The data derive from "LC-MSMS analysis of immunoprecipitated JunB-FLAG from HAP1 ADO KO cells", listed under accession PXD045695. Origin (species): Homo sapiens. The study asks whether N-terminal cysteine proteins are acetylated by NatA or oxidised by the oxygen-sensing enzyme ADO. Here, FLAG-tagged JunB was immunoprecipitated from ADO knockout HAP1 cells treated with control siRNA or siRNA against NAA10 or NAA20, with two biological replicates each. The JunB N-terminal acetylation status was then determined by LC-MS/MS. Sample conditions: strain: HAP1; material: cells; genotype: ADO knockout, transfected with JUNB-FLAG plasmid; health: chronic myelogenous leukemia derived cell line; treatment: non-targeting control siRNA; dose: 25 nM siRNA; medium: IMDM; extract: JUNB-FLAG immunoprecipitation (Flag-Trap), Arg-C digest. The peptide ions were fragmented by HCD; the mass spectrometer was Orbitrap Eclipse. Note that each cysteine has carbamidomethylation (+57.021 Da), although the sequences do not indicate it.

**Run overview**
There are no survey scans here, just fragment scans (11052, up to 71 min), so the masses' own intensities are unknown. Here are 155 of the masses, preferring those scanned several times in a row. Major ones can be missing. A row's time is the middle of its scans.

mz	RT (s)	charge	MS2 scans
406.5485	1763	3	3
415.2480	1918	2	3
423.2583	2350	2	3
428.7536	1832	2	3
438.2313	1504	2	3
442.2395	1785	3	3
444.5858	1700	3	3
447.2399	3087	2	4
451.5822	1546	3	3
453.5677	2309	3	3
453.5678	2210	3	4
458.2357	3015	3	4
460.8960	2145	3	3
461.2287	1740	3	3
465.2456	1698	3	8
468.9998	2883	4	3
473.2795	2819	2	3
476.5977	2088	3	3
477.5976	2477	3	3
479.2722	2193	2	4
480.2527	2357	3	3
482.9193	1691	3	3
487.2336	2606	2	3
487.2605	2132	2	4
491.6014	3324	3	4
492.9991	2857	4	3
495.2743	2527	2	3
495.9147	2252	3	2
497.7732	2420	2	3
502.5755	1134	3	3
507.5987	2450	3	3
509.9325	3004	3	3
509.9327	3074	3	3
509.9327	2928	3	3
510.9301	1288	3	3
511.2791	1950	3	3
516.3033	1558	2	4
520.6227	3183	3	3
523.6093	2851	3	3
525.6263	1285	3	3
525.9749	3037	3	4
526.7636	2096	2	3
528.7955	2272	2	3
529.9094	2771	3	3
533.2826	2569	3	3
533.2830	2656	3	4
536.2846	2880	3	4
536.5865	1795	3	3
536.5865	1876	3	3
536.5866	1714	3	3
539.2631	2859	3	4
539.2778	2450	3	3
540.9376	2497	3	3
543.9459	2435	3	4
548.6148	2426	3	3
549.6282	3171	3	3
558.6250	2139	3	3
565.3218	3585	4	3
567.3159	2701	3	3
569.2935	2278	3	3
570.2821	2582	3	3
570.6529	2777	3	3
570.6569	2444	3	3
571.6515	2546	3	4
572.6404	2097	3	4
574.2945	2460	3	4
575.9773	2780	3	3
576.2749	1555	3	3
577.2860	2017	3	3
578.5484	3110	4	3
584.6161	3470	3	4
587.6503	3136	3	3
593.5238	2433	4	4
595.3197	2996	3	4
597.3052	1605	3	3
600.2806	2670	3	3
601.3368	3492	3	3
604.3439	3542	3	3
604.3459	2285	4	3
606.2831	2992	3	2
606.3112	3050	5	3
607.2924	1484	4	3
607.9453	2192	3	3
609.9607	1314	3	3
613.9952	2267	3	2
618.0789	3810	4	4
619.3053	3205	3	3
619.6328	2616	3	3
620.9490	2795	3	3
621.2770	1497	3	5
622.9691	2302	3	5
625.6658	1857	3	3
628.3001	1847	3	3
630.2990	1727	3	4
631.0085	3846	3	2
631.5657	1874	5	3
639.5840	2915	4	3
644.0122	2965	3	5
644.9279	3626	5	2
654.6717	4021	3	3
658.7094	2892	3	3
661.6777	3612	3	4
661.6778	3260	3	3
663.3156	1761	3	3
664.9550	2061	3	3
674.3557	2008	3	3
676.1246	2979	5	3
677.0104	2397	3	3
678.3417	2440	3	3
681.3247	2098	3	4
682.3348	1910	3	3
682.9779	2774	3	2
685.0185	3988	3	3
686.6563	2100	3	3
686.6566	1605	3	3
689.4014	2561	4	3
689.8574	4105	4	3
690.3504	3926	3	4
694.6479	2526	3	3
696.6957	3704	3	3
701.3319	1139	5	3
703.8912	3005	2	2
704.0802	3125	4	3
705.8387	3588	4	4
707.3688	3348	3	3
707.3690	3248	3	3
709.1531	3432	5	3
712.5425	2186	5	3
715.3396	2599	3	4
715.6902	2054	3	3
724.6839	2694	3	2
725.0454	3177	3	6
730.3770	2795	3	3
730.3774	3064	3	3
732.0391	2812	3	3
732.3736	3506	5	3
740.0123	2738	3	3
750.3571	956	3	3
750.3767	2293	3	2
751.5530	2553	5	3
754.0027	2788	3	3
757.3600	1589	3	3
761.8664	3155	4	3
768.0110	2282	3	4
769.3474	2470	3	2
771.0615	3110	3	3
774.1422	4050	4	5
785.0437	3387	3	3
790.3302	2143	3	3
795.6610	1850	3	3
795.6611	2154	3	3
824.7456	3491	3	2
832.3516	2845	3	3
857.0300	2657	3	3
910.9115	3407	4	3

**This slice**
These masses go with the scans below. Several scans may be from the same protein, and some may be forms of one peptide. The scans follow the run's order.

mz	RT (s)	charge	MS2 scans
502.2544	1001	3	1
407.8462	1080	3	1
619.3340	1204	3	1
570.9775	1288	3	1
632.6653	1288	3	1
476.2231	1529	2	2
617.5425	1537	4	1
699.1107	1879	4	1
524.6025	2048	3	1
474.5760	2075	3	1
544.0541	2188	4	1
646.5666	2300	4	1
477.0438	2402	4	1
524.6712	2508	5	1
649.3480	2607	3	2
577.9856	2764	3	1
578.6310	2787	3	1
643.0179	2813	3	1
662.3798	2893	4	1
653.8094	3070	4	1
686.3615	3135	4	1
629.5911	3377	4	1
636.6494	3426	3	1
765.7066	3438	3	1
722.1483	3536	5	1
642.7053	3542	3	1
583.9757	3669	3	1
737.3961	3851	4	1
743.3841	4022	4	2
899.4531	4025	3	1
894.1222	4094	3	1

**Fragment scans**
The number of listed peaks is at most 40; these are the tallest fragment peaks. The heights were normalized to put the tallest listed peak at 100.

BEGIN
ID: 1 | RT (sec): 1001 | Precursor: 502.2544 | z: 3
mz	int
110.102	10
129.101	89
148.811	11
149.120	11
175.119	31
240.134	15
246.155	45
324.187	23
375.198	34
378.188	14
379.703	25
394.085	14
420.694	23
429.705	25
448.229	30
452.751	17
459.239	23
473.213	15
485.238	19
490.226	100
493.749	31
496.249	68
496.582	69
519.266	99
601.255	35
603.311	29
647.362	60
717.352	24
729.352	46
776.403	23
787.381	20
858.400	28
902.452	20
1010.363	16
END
Best candidate: EREGEKEKASWR [near certain, 99%]
Ions assigned:
y1	175.12
y3	448.23
y4	519.27
y5	647.36
y5²⁺	324.19
y6	776.40
y7²⁺	452.75
y11³⁺	459.24
b5	601.26
b6	729.35
b7	858.40
b7²⁺	429.71
b8²⁺	493.75
y6-H2O²⁺	379.70
b7-H2O²⁺	420.69
b8-NH3²⁺	485.24
precursor-H2O³⁺	496.25
precursor-NH3³⁺	496.58

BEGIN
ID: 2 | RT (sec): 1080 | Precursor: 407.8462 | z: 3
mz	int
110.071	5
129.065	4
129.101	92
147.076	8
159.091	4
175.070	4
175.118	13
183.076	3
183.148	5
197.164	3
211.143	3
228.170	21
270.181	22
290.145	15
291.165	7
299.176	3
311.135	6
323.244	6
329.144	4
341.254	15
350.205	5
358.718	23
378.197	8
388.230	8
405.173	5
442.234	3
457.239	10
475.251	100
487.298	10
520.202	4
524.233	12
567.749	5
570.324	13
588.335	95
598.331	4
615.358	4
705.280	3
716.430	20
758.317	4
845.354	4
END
Best candidate: SSWRNADDDR [very likely, 90%]
Ions assigned:
y1	175.12
y2	290.15
y3	405.17
y4	520.20
y6	705.28
y8²⁺	524.23
y9²⁺	567.75
b2	175.07
a2	147.08
imm W	159.09

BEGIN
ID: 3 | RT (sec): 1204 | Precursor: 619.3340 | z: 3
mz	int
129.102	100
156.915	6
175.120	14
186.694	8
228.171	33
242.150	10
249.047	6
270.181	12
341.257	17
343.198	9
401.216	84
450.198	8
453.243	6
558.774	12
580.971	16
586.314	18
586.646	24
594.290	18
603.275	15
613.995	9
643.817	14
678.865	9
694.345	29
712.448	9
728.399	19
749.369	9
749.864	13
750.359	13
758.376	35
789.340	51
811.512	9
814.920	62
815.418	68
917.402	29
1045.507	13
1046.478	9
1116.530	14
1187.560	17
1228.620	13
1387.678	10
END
Best candidate: VKIQTVAAKQGESDPER [near certain, 99%]
Ions assigned:
y1	175.12
y3	401.22
y5	603.28
y7	789.34
y8	917.40
y9	1045.51
y10	1116.53
y10²⁺	558.77
y11	1187.56
y11²⁺	594.29
y12²⁺	643.82
y13	1387.68
y13²⁺	694.35
y14²⁺	758.38
y15²⁺	814.92
y16³⁺	586.31
b2	228.17
b3	341.26
b8	811.51
b14²⁺	728.40
y8-H2O²⁺	450.20
y14-H2O²⁺	749.37
y14-NH3²⁺	749.86
int(IQ)	242.15
int(IQT)	343.20
y16³⁺ 13C	586.65
y14-NH3²⁺ 13C	750.36
y15²⁺ 13C	815.42

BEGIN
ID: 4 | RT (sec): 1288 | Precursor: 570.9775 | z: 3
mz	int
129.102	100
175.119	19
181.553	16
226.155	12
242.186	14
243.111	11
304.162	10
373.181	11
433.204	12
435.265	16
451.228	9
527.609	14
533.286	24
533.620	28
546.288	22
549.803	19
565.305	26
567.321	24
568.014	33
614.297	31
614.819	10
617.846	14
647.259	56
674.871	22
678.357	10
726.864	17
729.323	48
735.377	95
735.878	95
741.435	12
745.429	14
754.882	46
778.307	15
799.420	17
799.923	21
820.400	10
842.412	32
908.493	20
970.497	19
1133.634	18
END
Best candidate: LKNQEKKIDYFER [near certain, 99%]
Ions assigned:
y1	175.12
y2	304.16
y3	451.23
y4	614.30
y5	729.32
y6	842.41
y7	970.50
y8²⁺	549.80
y10²⁺	678.36
y11²⁺	735.38
y12²⁺	799.42
y12³⁺	533.29
b2	242.19
b6	741.44
b7²⁺	435.27
y11-NH3²⁺	726.86
precursor-NH3³⁺	565.31
y12³⁺ 13C	533.62
y11²⁺ 13C	735.88
y12²⁺ 13C	799.92

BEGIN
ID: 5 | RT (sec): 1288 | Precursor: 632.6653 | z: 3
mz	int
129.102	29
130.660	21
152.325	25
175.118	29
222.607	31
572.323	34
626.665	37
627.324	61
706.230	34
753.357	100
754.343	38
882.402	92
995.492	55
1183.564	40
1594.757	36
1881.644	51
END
Best candidate: KEKKAQTSLESQFTDR [very likely, 90%]
Ions assigned:
y1	175.12
y6	753.36
y7	882.40
y8	995.49
y10	1183.56
b10²⁺	572.32
precursor-H2O³⁺	626.67

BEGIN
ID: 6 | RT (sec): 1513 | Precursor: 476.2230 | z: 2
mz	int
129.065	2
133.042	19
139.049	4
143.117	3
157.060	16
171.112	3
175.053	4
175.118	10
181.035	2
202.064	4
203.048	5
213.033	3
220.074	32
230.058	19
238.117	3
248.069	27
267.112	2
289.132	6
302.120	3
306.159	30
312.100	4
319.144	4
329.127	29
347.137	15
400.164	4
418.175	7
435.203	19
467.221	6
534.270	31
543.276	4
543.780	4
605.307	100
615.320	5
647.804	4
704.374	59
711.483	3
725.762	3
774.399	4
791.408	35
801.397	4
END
Best candidate: CSVAVEMR [near certain, 99%]
Ions assigned:
y1	175.12
y2	306.16
y3	435.20
y4	534.27
y5	605.31
y6	704.37
y7	791.41
b2	248.07
b3	347.14
b4	418.18
y2-NH3	289.13
b2-H2O	230.06
b3-H2O	329.13
b4-H2O	400.16
a1	133.04
a2	220.07
a3	319.14
precursor-H2O²⁺	467.22
int(VA-CO)	143.12
int(VA)	171.11

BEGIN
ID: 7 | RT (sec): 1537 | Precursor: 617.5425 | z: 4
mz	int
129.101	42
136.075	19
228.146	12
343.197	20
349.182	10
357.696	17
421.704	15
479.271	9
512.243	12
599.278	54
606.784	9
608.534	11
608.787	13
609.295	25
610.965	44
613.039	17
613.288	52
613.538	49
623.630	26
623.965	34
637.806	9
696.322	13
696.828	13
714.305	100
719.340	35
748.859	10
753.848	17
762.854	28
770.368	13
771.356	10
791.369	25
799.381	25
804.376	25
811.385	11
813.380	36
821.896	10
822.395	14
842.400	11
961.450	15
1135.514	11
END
Best candidate: RDVYLSPRDDGYSTKDSYSSR [very likely, 90%]
Ions assigned:
y3	349.18
y4	512.24
y5	599.28
y6	714.31
y7	842.40
y7²⁺	421.70
b10²⁺	609.30
b11²⁺	637.81
b12²⁺	719.34
b13²⁺	762.85
b14²⁺	813.38
b16³⁺	623.63
b13-H2O²⁺	753.85
b14-H2O²⁺	804.38
precursor-H2O⁴⁺	613.04
precursor-NH3⁴⁺	613.29
imm Y	136.08
precursor-NH3⁴⁺ 13C	613.54
b16³⁺ 13C	623.97

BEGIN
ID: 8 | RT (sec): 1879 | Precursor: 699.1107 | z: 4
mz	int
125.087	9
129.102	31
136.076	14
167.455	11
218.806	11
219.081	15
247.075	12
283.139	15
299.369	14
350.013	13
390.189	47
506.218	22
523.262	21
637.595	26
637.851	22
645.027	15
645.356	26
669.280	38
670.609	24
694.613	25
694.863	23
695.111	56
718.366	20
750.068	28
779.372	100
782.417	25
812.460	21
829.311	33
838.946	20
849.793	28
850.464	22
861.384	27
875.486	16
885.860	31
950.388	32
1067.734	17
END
Best candidate: DMNGKSLDGKAIKVEQATKPSFESGR [very likely, 90%]
Ions assigned:
y7	779.37
y7²⁺	390.19
y13²⁺	718.37
y14²⁺	782.42
y15²⁺	838.95
y18³⁺	645.03
y21³⁺	750.07
y24³⁺	849.79
y24⁴⁺	637.60
b2	247.08
b8	861.38
a2	219.08
precursor-H2O⁴⁺	694.61
precursor-NH3⁴⁺	694.86
y24⁴⁺ 13C	637.85
y18³⁺ 13C	645.36
precursor-NH3⁴⁺ 13C	695.11

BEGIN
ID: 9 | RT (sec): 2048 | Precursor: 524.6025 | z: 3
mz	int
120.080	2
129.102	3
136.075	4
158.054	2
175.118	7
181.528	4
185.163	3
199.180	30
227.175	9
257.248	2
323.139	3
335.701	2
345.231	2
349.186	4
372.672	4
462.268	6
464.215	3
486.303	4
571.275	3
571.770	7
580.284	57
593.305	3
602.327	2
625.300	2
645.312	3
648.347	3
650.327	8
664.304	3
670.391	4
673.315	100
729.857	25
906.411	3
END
Best candidate: LLGEPRWGQASSDR [very likely, 90%]
Ions assigned:
y1	175.12
y4	464.22
y8	906.41
y10²⁺	580.28
y12²⁺	673.32
y13²⁺	729.86
b2	227.18
y10-H2O²⁺	571.28
y10-NH3²⁺	571.77
y12-H2O²⁺	664.30
a2	199.18

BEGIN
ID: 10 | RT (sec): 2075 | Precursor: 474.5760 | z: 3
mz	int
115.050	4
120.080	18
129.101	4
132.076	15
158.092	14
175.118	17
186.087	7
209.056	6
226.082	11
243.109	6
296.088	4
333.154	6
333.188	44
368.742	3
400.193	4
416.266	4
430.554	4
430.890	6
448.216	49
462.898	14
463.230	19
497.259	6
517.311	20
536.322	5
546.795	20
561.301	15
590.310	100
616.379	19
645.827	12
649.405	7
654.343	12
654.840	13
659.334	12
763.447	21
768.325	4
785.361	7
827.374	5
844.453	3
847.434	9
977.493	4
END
Best candidate: NQSVREFLDGTR [near certain, 99%]
Ions assigned:
y1	175.12
y3	333.19
y4	448.22
y5	561.30
y8²⁺	497.26
y9²⁺	546.80
y10²⁺	590.31
y11²⁺	654.34
b2	243.11
y1-NH3	158.09
y11-NH3²⁺	645.83
b2-NH3	226.08
imm F	120.08
y11²⁺ 13C	654.84
Probably mixed in: NAFVTGIAR, charge 2, m/z 474.77; its peaks: b2 186.09, b3 333.15, y4 416.27, y5 517.31, y6 616.38, y7 763.45

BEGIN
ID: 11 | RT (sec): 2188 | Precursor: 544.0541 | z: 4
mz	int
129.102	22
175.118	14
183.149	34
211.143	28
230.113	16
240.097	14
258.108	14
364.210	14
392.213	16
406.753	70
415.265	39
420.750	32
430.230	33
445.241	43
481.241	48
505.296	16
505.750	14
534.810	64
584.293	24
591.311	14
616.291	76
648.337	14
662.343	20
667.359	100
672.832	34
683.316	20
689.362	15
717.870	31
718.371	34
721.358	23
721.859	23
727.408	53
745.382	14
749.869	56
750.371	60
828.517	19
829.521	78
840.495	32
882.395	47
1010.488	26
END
Best candidate: AKRLEEIPLIKSAYEEQR [very likely, 90%]
Ions assigned:
y1	175.12
y7	882.40
y8	1010.49
y8²⁺	505.75
y11²⁺	667.36
y11³⁺	445.24
b6	727.41
b6²⁺	364.21
b7	840.50
b7²⁺	420.75

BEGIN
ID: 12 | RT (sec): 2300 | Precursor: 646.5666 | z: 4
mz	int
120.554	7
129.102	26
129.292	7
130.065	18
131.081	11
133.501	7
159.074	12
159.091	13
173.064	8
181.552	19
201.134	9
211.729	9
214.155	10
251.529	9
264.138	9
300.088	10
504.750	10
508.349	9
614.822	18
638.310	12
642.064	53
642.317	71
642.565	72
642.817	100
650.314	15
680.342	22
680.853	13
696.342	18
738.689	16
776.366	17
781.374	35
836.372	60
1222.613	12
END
Best candidate: not identified

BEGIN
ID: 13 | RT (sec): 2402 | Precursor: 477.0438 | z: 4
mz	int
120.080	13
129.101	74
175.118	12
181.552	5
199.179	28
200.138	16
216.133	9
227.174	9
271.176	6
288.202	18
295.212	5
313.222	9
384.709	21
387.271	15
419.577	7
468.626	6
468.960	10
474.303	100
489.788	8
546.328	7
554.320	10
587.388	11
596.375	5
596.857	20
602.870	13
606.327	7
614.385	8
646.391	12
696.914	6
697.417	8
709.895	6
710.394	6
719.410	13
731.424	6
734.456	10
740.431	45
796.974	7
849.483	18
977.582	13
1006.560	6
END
Best candidate: AKLISTVSKKDFISVLR [near certain, 99%]
Ions assigned:
y1	175.12
y2	288.20
y3	387.27
y4	474.30
y5	587.39
y6	734.46
y7	849.48
y8	977.58
y10²⁺	596.86
y11²⁺	646.39
y12²⁺	696.91
y13²⁺	740.43
y14²⁺	796.97
b2	200.14
b3	313.22
b6	614.39
y2-NH3	271.18
y13-H2O²⁺	731.42
b3-H2O	295.21
b6-H2O	596.38
int(LI-CO)	199.18
int(SK)	216.13
int(LI)	227.17
imm F	120.08
y12²⁺ 13C	697.42

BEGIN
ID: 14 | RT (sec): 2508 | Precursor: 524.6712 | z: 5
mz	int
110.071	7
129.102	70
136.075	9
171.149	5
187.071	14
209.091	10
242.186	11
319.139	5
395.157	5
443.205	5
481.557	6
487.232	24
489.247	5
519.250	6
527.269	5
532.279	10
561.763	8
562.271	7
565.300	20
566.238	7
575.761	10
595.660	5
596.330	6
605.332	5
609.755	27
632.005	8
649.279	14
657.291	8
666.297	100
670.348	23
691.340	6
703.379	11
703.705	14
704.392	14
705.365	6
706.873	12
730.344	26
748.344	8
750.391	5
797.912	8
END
Best candidate: EPGEVVDSLVGKQVEYAKEDGSKR [very likely, 90%]
Ions assigned:
y6	691.34
y9²⁺	527.27
y14²⁺	797.91
y14³⁺	532.28
y15³⁺	565.30
y17³⁺	632.01
y18³⁺	670.35
y19³⁺	703.38
b2-H2O	209.09
b4-H2O	395.16
imm Y	136.08

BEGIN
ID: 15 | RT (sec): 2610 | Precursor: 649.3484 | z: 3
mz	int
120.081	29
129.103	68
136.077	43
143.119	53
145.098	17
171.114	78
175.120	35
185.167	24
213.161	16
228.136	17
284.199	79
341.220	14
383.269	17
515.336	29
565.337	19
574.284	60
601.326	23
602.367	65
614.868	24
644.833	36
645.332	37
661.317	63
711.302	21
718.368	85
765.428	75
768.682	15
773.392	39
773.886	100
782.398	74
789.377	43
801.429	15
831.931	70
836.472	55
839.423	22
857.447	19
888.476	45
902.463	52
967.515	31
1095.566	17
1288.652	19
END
Best candidate: AVLVQFSNGKLQSPGNMR [near certain, 99%]
Ions assigned:
y1	175.12
y5	574.28
y6	661.32
y7	789.38
y8	902.46
y12	1288.65
y12²⁺	644.83
y13²⁺	718.37
y14²⁺	782.40
y15²⁺	831.93
y16²⁺	888.48
b2	171.11
b3	284.20
b4	383.27
y14-H2O²⁺	773.39
y14-NH3²⁺	773.89
a2	143.12
int(VL-CO)	185.17
int(VL)	213.16
int(VQ)	228.14
int(LVQ)	341.22
imm F	120.08
y12²⁺ 13C	645.33

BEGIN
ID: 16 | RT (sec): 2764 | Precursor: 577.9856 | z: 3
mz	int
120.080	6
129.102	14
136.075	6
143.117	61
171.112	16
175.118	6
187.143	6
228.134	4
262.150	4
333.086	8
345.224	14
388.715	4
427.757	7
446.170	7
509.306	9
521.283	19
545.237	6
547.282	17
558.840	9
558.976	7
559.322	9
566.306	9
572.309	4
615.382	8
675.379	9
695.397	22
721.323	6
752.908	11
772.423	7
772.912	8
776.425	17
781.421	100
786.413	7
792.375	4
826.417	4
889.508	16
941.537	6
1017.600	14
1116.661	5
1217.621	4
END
Best candidate: GLGDCLVKITKSDGIR [near certain, 99%]
Ions assigned:
y1	175.12
y3	345.22
y5	547.28
y6	675.38
y7	776.43
y7²⁺	388.72
y8	889.51
y9	1017.60
y9²⁺	509.31
y10	1116.66
y10²⁺	558.84
y11²⁺	615.38
y12²⁺	695.40
y13²⁺	752.91
y14²⁺	781.42
y14³⁺	521.28
y15³⁺	558.98
b2	171.11
b3	228.13
y14-H2O²⁺	772.42
y14-NH3²⁺	772.91
b8-NH3	826.42
a2	143.12
precursor-NH3³⁺	572.31
int(GDC)	333.09
int(LGDC)	446.17

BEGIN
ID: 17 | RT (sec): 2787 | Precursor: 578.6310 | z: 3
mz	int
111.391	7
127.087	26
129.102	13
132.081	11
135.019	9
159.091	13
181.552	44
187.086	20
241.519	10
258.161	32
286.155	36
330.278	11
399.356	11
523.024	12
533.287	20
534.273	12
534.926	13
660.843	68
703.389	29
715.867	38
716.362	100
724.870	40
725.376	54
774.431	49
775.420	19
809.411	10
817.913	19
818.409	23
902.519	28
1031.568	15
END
Best candidate: VWQGTMEKAGLAWTR [near certain, 99%]
Ions assigned:
y4	533.29
y6	703.39
y7	774.43
y8	902.52
y9	1031.57
y12²⁺	660.84
y13²⁺	724.87
y14²⁺	817.91
b2	286.16
y13-H2O²⁺	715.87
y13-NH3²⁺	716.36
y14-NH3²⁺	809.41
a2	258.16
imm W	159.09
y13²⁺ 13C	725.38
y14²⁺ 13C	818.41

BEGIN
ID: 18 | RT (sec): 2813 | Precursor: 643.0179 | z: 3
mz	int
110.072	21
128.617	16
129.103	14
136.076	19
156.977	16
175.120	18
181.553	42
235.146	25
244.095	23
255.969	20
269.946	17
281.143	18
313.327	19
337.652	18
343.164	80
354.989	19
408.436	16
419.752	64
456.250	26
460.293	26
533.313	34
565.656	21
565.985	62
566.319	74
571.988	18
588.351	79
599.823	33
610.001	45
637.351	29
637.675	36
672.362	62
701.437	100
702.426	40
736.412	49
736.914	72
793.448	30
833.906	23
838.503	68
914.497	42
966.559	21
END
Best candidate: VDQLKYDVQHLQTALR [near certain, 99%]
Ions assigned:
y1	175.12
y4	460.29
y5	588.35
y6	701.44
y7	838.50
y7²⁺	419.75
y8	966.56
y9²⁺	533.31
y11²⁺	672.36
y12²⁺	736.41
y15²⁺	914.50
y15³⁺	610.00
b3	343.16
b4	456.25
precursor-NH3³⁺	637.35
int(DQ)	244.10
imm H	110.07
imm Y	136.08
y12²⁺ 13C	736.91

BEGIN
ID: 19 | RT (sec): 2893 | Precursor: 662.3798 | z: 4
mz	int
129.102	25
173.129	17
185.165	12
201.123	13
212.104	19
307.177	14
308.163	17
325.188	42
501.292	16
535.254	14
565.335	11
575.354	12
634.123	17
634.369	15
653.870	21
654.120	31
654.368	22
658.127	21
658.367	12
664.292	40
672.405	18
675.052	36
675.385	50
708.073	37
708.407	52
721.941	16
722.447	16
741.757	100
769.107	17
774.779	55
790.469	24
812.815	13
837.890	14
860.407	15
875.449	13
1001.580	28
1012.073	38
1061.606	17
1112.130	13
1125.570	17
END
Best candidate: NPLVTVSDLQHVTLKPNSKVLSTR [very likely, 90%]
Ions assigned:
y5	575.35
y9	1001.58
y9²⁺	501.29
y10²⁺	565.34
y12²⁺	672.41
y13²⁺	721.94
y18²⁺	1012.07
y18³⁺	675.05
y19²⁺	1061.61
y19³⁺	708.07
y20²⁺	1112.13
y20³⁺	741.76
y21³⁺	774.78
b2	212.10
b3	325.19
b3-H2O	307.18
b3-NH3	308.16
precursor-NH3⁴⁺	658.13
int(VT-CO)	173.13
int(VT)	201.12
y18³⁺ 13C	675.39
y19³⁺ 13C	708.41
y13²⁺ 13C	722.45

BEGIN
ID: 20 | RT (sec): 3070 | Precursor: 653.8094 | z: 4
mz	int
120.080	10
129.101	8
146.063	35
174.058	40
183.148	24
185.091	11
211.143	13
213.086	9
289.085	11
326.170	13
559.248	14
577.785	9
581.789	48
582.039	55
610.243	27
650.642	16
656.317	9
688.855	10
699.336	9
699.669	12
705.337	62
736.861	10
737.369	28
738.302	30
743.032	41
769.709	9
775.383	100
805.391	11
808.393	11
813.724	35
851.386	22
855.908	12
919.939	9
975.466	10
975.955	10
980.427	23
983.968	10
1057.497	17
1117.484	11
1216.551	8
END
Best candidate: [Acetyl]-MDPLFQQTHKQVHEIQSCMGR [near certain, 99%]
Ions assigned:
y5	610.24
y6	738.30
y7	851.39
y8	980.43
y9	1117.48
y9²⁺	559.25
y10	1216.55
y12²⁺	736.86
y13²⁺	805.39
y14²⁺	855.91
y15²⁺	919.94
y16²⁺	983.97
y16³⁺	656.32
y17²⁺	1057.50
y17³⁺	705.34
y18³⁺	743.03
y19³⁺	775.38
y19⁴⁺	581.79
y20³⁺	813.72
b1	174.06
b2	289.09
y16-NH3²⁺	975.47
b13-NH3²⁺	808.39
a1	146.06
int(PL-CO)	183.15
int(DP-CO)	185.09
int(PL)	211.14
int(DP)	213.09
int(DPL)	326.17
imm F	120.08
y19⁴⁺ 13C	582.04

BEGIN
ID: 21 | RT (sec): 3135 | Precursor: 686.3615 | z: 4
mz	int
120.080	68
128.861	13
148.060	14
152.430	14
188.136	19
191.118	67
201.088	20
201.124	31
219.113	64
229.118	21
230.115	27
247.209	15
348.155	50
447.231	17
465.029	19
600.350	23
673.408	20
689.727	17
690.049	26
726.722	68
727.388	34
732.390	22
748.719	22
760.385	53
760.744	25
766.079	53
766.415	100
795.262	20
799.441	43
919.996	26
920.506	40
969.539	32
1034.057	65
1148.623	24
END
Best candidate: FAEVTQEVEVARPVDKAICGLTPGR [very likely, 90%]
Ions assigned:
y6	600.35
y7	760.39
y17²⁺	920.00
y18²⁺	969.54
y19²⁺	1034.06
y20³⁺	732.39
y21²⁺	1148.62
y21³⁺	766.08
b2	219.11
b3	348.16
b4	447.23
a2	191.12
int(AE)	201.09
int(VT)	201.12
int(EV)	229.12
int(TQ)	230.12
imm F	120.08
y21³⁺ 13C	766.42

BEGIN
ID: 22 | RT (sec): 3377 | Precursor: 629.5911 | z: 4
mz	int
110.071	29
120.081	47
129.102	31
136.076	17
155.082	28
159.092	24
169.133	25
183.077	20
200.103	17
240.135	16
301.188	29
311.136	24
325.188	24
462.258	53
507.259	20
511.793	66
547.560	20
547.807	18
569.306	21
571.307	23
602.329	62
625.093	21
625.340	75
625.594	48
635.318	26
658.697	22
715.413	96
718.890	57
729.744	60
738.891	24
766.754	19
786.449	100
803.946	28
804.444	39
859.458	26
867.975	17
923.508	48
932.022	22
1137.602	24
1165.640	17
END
Best candidate: QAEPVQKQGLWLDVHALGELQR [near certain, 99%]
Ions assigned:
y5	602.33
y6	715.41
y7	786.45
y8	923.51
y8²⁺	462.26
y9²⁺	511.79
y10	1137.60
y10²⁺	569.31
y12²⁺	718.89
y14²⁺	803.95
y15²⁺	867.98
y16²⁺	932.02
y19³⁺	729.74
y19⁴⁺	547.56
b2	200.10
y15-NH3²⁺	859.46
b2-NH3	183.08
b3-H2O	311.14
b5-H2O	507.26
b6-H2O	635.32
b13-NH3²⁺	738.89
precursor-H2O⁴⁺	625.09
precursor-NH3⁴⁺	625.34
int(PVQ)	325.19
imm H	110.07
imm W	159.09
y19⁴⁺ 13C	547.81
precursor-NH3⁴⁺ 13C	625.59
y14²⁺ 13C	804.44

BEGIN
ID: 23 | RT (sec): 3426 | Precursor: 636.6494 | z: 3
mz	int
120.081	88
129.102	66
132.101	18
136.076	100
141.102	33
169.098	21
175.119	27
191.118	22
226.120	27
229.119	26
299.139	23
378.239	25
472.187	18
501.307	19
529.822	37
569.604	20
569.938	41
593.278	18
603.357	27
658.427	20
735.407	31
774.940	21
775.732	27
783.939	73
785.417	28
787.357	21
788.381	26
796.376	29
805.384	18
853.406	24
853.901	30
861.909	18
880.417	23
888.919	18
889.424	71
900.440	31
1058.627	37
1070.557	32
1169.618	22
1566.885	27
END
Best candidate: APQMDWSKKNELFSNL [toss-up, 60%]; alternatively another sequence or form [toss-up, 40%]
Ions assigned:
y1	132.10
b2	169.10
b13²⁺	788.38
b15²⁺	888.92
y2-NH3	229.12
y14-NH3²⁺	861.91
b15-NH3²⁺	880.42
a2	141.10
int(PQMD)	472.19
imm F	120.08

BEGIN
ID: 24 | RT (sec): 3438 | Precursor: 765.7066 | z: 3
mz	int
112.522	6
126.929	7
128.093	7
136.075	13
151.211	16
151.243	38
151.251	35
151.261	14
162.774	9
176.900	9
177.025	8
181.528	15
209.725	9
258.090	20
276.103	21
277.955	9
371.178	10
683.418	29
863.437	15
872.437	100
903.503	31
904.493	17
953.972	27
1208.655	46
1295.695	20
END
Best candidate: GMSIYPGYMSPHAGYPAGGLLR [very likely, 90%]
Ions assigned:
y7	683.42
y9	903.50
y12	1208.66
y13	1295.70
y17²⁺	872.44
y18²⁺	953.97
b3	276.10
y17-H2O²⁺	863.44
b3-H2O	258.09
b4-H2O	371.18
imm Y	136.08

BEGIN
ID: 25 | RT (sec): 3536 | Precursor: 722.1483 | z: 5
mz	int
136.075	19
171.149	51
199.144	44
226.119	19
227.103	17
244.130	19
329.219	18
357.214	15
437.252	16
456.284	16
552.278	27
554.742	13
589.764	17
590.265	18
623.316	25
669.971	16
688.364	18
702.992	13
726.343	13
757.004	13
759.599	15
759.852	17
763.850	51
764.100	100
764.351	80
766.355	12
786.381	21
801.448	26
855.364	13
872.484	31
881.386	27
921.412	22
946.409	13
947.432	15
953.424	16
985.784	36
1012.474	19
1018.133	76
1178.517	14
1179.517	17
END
Best candidate: VVVSGLPPSGSWQDLKDHMREAGDVCYADVYR [very likely, 90%]
Ions assigned:
y3	437.25
y4	552.28
y5	623.32
y6	786.38
y7	946.41
y15²⁺	921.41
y24³⁺	953.42
y25³⁺	985.78
y26³⁺	1018.13
b2	199.14
a2	171.15
int(VSG-H2O)	226.12
int(VSG)	244.13
int(DLK)	357.21
imm Y	136.08

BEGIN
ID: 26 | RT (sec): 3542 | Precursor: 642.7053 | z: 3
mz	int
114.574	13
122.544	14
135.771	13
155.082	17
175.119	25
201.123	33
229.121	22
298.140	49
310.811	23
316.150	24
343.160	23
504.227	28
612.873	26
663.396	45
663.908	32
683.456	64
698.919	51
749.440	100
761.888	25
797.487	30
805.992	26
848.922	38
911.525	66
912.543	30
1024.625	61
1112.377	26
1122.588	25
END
Best candidate: ESVLTATSILNNPIVKAR [near certain, 99%]
Ions assigned:
y1	175.12
y6	683.46
y9	1024.63
y11²⁺	612.87
y12²⁺	663.40
y13²⁺	698.92
y14²⁺	749.44
y15²⁺	805.99
b3	316.15
b3-H2O	298.14
int(SI)	201.12

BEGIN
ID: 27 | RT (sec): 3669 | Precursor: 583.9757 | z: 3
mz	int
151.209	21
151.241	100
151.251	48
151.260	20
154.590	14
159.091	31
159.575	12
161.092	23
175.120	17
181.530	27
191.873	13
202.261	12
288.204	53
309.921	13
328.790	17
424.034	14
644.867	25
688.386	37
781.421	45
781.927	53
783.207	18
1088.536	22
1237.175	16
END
Best candidate: TSWSTVTRDLVTDLR [very likely, 90%]
Ions assigned:
y1	175.12
y2	288.20
y11²⁺	644.87
y12²⁺	688.39
y13²⁺	781.42
a2	161.09
imm W	159.09
y13²⁺ 13C	781.93

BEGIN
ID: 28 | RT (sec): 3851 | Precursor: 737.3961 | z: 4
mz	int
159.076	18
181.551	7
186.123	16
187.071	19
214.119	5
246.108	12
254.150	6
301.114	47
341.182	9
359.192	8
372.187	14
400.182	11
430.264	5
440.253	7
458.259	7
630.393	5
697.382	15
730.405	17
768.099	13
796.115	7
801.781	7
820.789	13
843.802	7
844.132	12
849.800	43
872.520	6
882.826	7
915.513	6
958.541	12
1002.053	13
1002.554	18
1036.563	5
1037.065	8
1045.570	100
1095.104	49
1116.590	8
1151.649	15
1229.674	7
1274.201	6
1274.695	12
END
Best candidate: DANVSGTLVSSSTLEKKIEDLEKEVVR [near certain, 99%]
Ions assigned:
y5	630.39
y7	872.52
y9	1116.59
y10	1229.67
y16²⁺	958.54
y17²⁺	1002.05
y18²⁺	1045.57
y18³⁺	697.38
y19²⁺	1095.10
y19³⁺	730.41
y20²⁺	1151.65
y20³⁺	768.10
y21³⁺	801.78
y22³⁺	820.79
y23²⁺	1274.20
y23³⁺	849.80
y24³⁺	882.83
b2	187.07
b3	301.11
b4	400.18
y18-H2O²⁺	1036.56
y18-NH3²⁺	1037.07
a2	159.08
a4	372.19
int(NV-CO)	186.12
int(NV)	214.12
int(SGT)	246.11
int(SGTL)	359.19
y17²⁺ 13C	1002.55
y23²⁺ 13C	1274.70

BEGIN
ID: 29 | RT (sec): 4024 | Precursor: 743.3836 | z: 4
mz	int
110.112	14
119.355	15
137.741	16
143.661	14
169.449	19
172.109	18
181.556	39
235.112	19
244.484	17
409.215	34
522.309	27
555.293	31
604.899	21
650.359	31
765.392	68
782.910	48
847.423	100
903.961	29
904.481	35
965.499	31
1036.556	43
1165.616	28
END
Best candidate: LETADKQSVHIVENEIQASIDQIFSR [very likely, 90%]
Ions assigned:
y3	409.22
y4	522.31
y5	650.36
y6	765.39
y8	965.50
y9	1036.56
b10²⁺	555.29
b14²⁺	782.91
b15²⁺	847.42
b16²⁺	903.96

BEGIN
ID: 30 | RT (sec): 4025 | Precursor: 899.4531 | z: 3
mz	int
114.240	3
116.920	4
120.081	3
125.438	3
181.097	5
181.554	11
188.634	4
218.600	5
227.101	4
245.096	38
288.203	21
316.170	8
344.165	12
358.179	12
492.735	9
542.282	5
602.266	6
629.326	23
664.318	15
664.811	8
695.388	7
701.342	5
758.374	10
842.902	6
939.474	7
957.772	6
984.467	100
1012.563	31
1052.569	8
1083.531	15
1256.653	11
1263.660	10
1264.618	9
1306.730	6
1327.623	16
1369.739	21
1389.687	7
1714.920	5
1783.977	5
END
Best candidate: GFLPLSHFLPM[Oxidation]LPM[Oxidation]VPEEPEDLR [very likely, 90%]
Ions assigned:
y2	288.20
y5	629.33
y6	758.37
y8	984.47
y8²⁺	492.74
y9	1083.53
y11	1327.62
y11²⁺	664.32
y14²⁺	842.90
b9	1012.56
b11	1256.65
b12	1369.74
int(PE)	227.10
int(PM[Oxidation])	245.10
int(PM[Oxidation]V)	344.17
int(LPM[Oxidation])	358.18
int(PM[Oxidation]LPM[Oxidation])	602.27
int(PLSHFL)	695.39
int(PM[Oxidation]LPM[Oxidation]V)	701.34
imm F	120.08

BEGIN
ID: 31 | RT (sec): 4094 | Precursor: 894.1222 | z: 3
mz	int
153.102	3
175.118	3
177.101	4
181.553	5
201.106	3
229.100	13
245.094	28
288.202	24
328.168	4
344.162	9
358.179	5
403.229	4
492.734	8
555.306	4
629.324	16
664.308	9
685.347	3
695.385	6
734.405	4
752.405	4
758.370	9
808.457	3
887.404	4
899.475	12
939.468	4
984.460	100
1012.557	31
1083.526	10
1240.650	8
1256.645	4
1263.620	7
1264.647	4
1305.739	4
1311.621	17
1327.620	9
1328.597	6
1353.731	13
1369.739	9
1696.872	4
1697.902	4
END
Compared with scan 30, the neutral mass is about 15.99 Da lighter. Shared peaks include scan 30's y2, y5, y6, y8, y8²⁺, y9, y11 and y11²⁺. Moved by the same mass: scan 30's b11 to 1240.65, b12 to 1353.73.
Best candidate: GFLPLSHFLPMLPM[Oxidation]VPEEPEDLR [very likely, 90%]; alternatively GFLPLSHFLPM[Oxidation]LPMVPEEPEDLR [long shot, 5%]
Too few site-determining ions to place the modification firmly.
Ions assigned for the first candidate:
y1	175.12
y2	288.20
y3	403.23
y5	629.32
y6	758.37
y7	887.40
y8	984.46
y8²⁺	492.73
y9	1083.53
y11	1327.62
y11²⁺	664.31
b7	752.41
b8	899.48
b9	1012.56
b10²⁺	555.31
b11	1240.65
b12	1353.73
b15	1696.87
y11-CH4SO	1263.62
a2	177.10
int(PM-CO)	201.11
int(PM)	229.10
int(PM[Oxidation])	245.09
int(PM[Oxidation]V)	344.16
int(LPM[Oxidation])	358.18
int(PLSHFL)	695.39

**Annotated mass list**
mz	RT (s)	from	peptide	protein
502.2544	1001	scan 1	EREGEKEKASWR	EIF3A
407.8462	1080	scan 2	SSWRNADDDR	EIF3A
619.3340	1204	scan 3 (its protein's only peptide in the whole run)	VKIQTVAAKQGESDPER	CUL3 (rests on one peptide)
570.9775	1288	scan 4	LKNQEKKIDYFER	EIF3A
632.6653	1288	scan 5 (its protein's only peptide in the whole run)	KEKKAQTSLESQFTDR	CCDC59 (rests on one peptide)
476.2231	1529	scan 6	CSVAVEMR	KIF23
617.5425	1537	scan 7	RDVYLSPRDDGYSTKDSYSSR	RBMX (or a close relative)
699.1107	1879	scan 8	DMNGKSLDGKAIKVEQATKPSFESGR	RBMX
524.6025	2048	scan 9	LLGEPRWGQASSDR	ZNF48
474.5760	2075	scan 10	NQSVREFLDGTR	PML
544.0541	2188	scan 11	AKRLEEIPLIKSAYEEQR	EIF3A
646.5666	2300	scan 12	unknown	-
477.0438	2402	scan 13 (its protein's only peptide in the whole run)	AKLISTVSKKDFISVLR	RRP15 (rests on one peptide)
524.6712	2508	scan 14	EPGEVVDSLVGKQVEYAKEDGSKR	SPIN1
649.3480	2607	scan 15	AVLVQFSNGKLQSPGNMR	POLR1E
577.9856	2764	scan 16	GLGDCLVKITKSDGIR	SLC25A6
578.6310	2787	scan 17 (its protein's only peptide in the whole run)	VWQGTMEKAGLAWTR	ITPKB (rests on one peptide)
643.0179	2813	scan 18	VDQLKYDVQHLQTALR	GOSR2
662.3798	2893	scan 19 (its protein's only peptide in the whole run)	NPLVTVSDLQHVTLKPNSKVLSTR	PRR11 (rests on one peptide)
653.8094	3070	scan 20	[Acetyl]-MDPLFQQTHKQVHEIQSCMGR	GOSR2
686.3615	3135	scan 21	FAEVTQEVEVARPVDKAICGLTPGR	KIF23
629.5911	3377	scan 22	QAEPVQKQGLWLDVHALGELQR	AARS2
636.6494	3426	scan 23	APQMDWSKKNELFSNL (uncertain)	NHERF1, if the peptide is right
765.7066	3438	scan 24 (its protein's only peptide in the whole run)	GMSIYPGYMSPHAGYPAGGLLR	RAD54L2 (rests on one peptide)
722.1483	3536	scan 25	VVVSGLPPSGSWQDLKDHMREAGDVCYADVYR	SRSF1
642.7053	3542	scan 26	ESVLTATSILNNPIVKAR	ZNF326
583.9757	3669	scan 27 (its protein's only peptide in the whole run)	TSWSTVTRDLVTDLR	GLCE (rests on one peptide)
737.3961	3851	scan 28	DANVSGTLVSSSTLEKKIEDLEKEVVR	PAWR
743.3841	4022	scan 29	LETADKQSVHIVENEIQASIDQIFSR	GOSR2
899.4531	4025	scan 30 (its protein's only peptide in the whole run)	GFLPLSHFLPM[Oxidation]LPM[Oxidation]VPEEPEDLR	FGF19 (rests on one peptide)
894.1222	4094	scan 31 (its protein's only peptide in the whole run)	GFLPLSHFLPMLPM[Oxidation]VPEEPEDLR (site uncertain)	FGF19 (rests on one peptide)

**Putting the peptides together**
- Scans 1, 2, 4 and 11: 4 peptides of Eukaryotic translation initiation factor 3 subunit A (EIF3A, Q14152). These scans cover residues 688-718, 1058-1067 and 1346-1357 of its 1382 residues.
- Scans 6 and 21: 2 peptides of Kinesin-like protein KIF23 (KIF23, Q02241). These scans cover residues 429-453 and 933-940 of its 960 residues.
- Scans 7 and 8: 2 peptides of RNA-binding motif protein, X chromosome (RBMX, P38159). These scans cover residues 68-93 and 203-223 of its 391 residues. 1 of the peptides could also come from a close relative.
- Scans 18, 20 and 29: 3 peptides of Golgi SNAP receptor complex member 2 (GOSR2, O14653). These scans cover residues 1-47 and 70-85 of its 212 residues.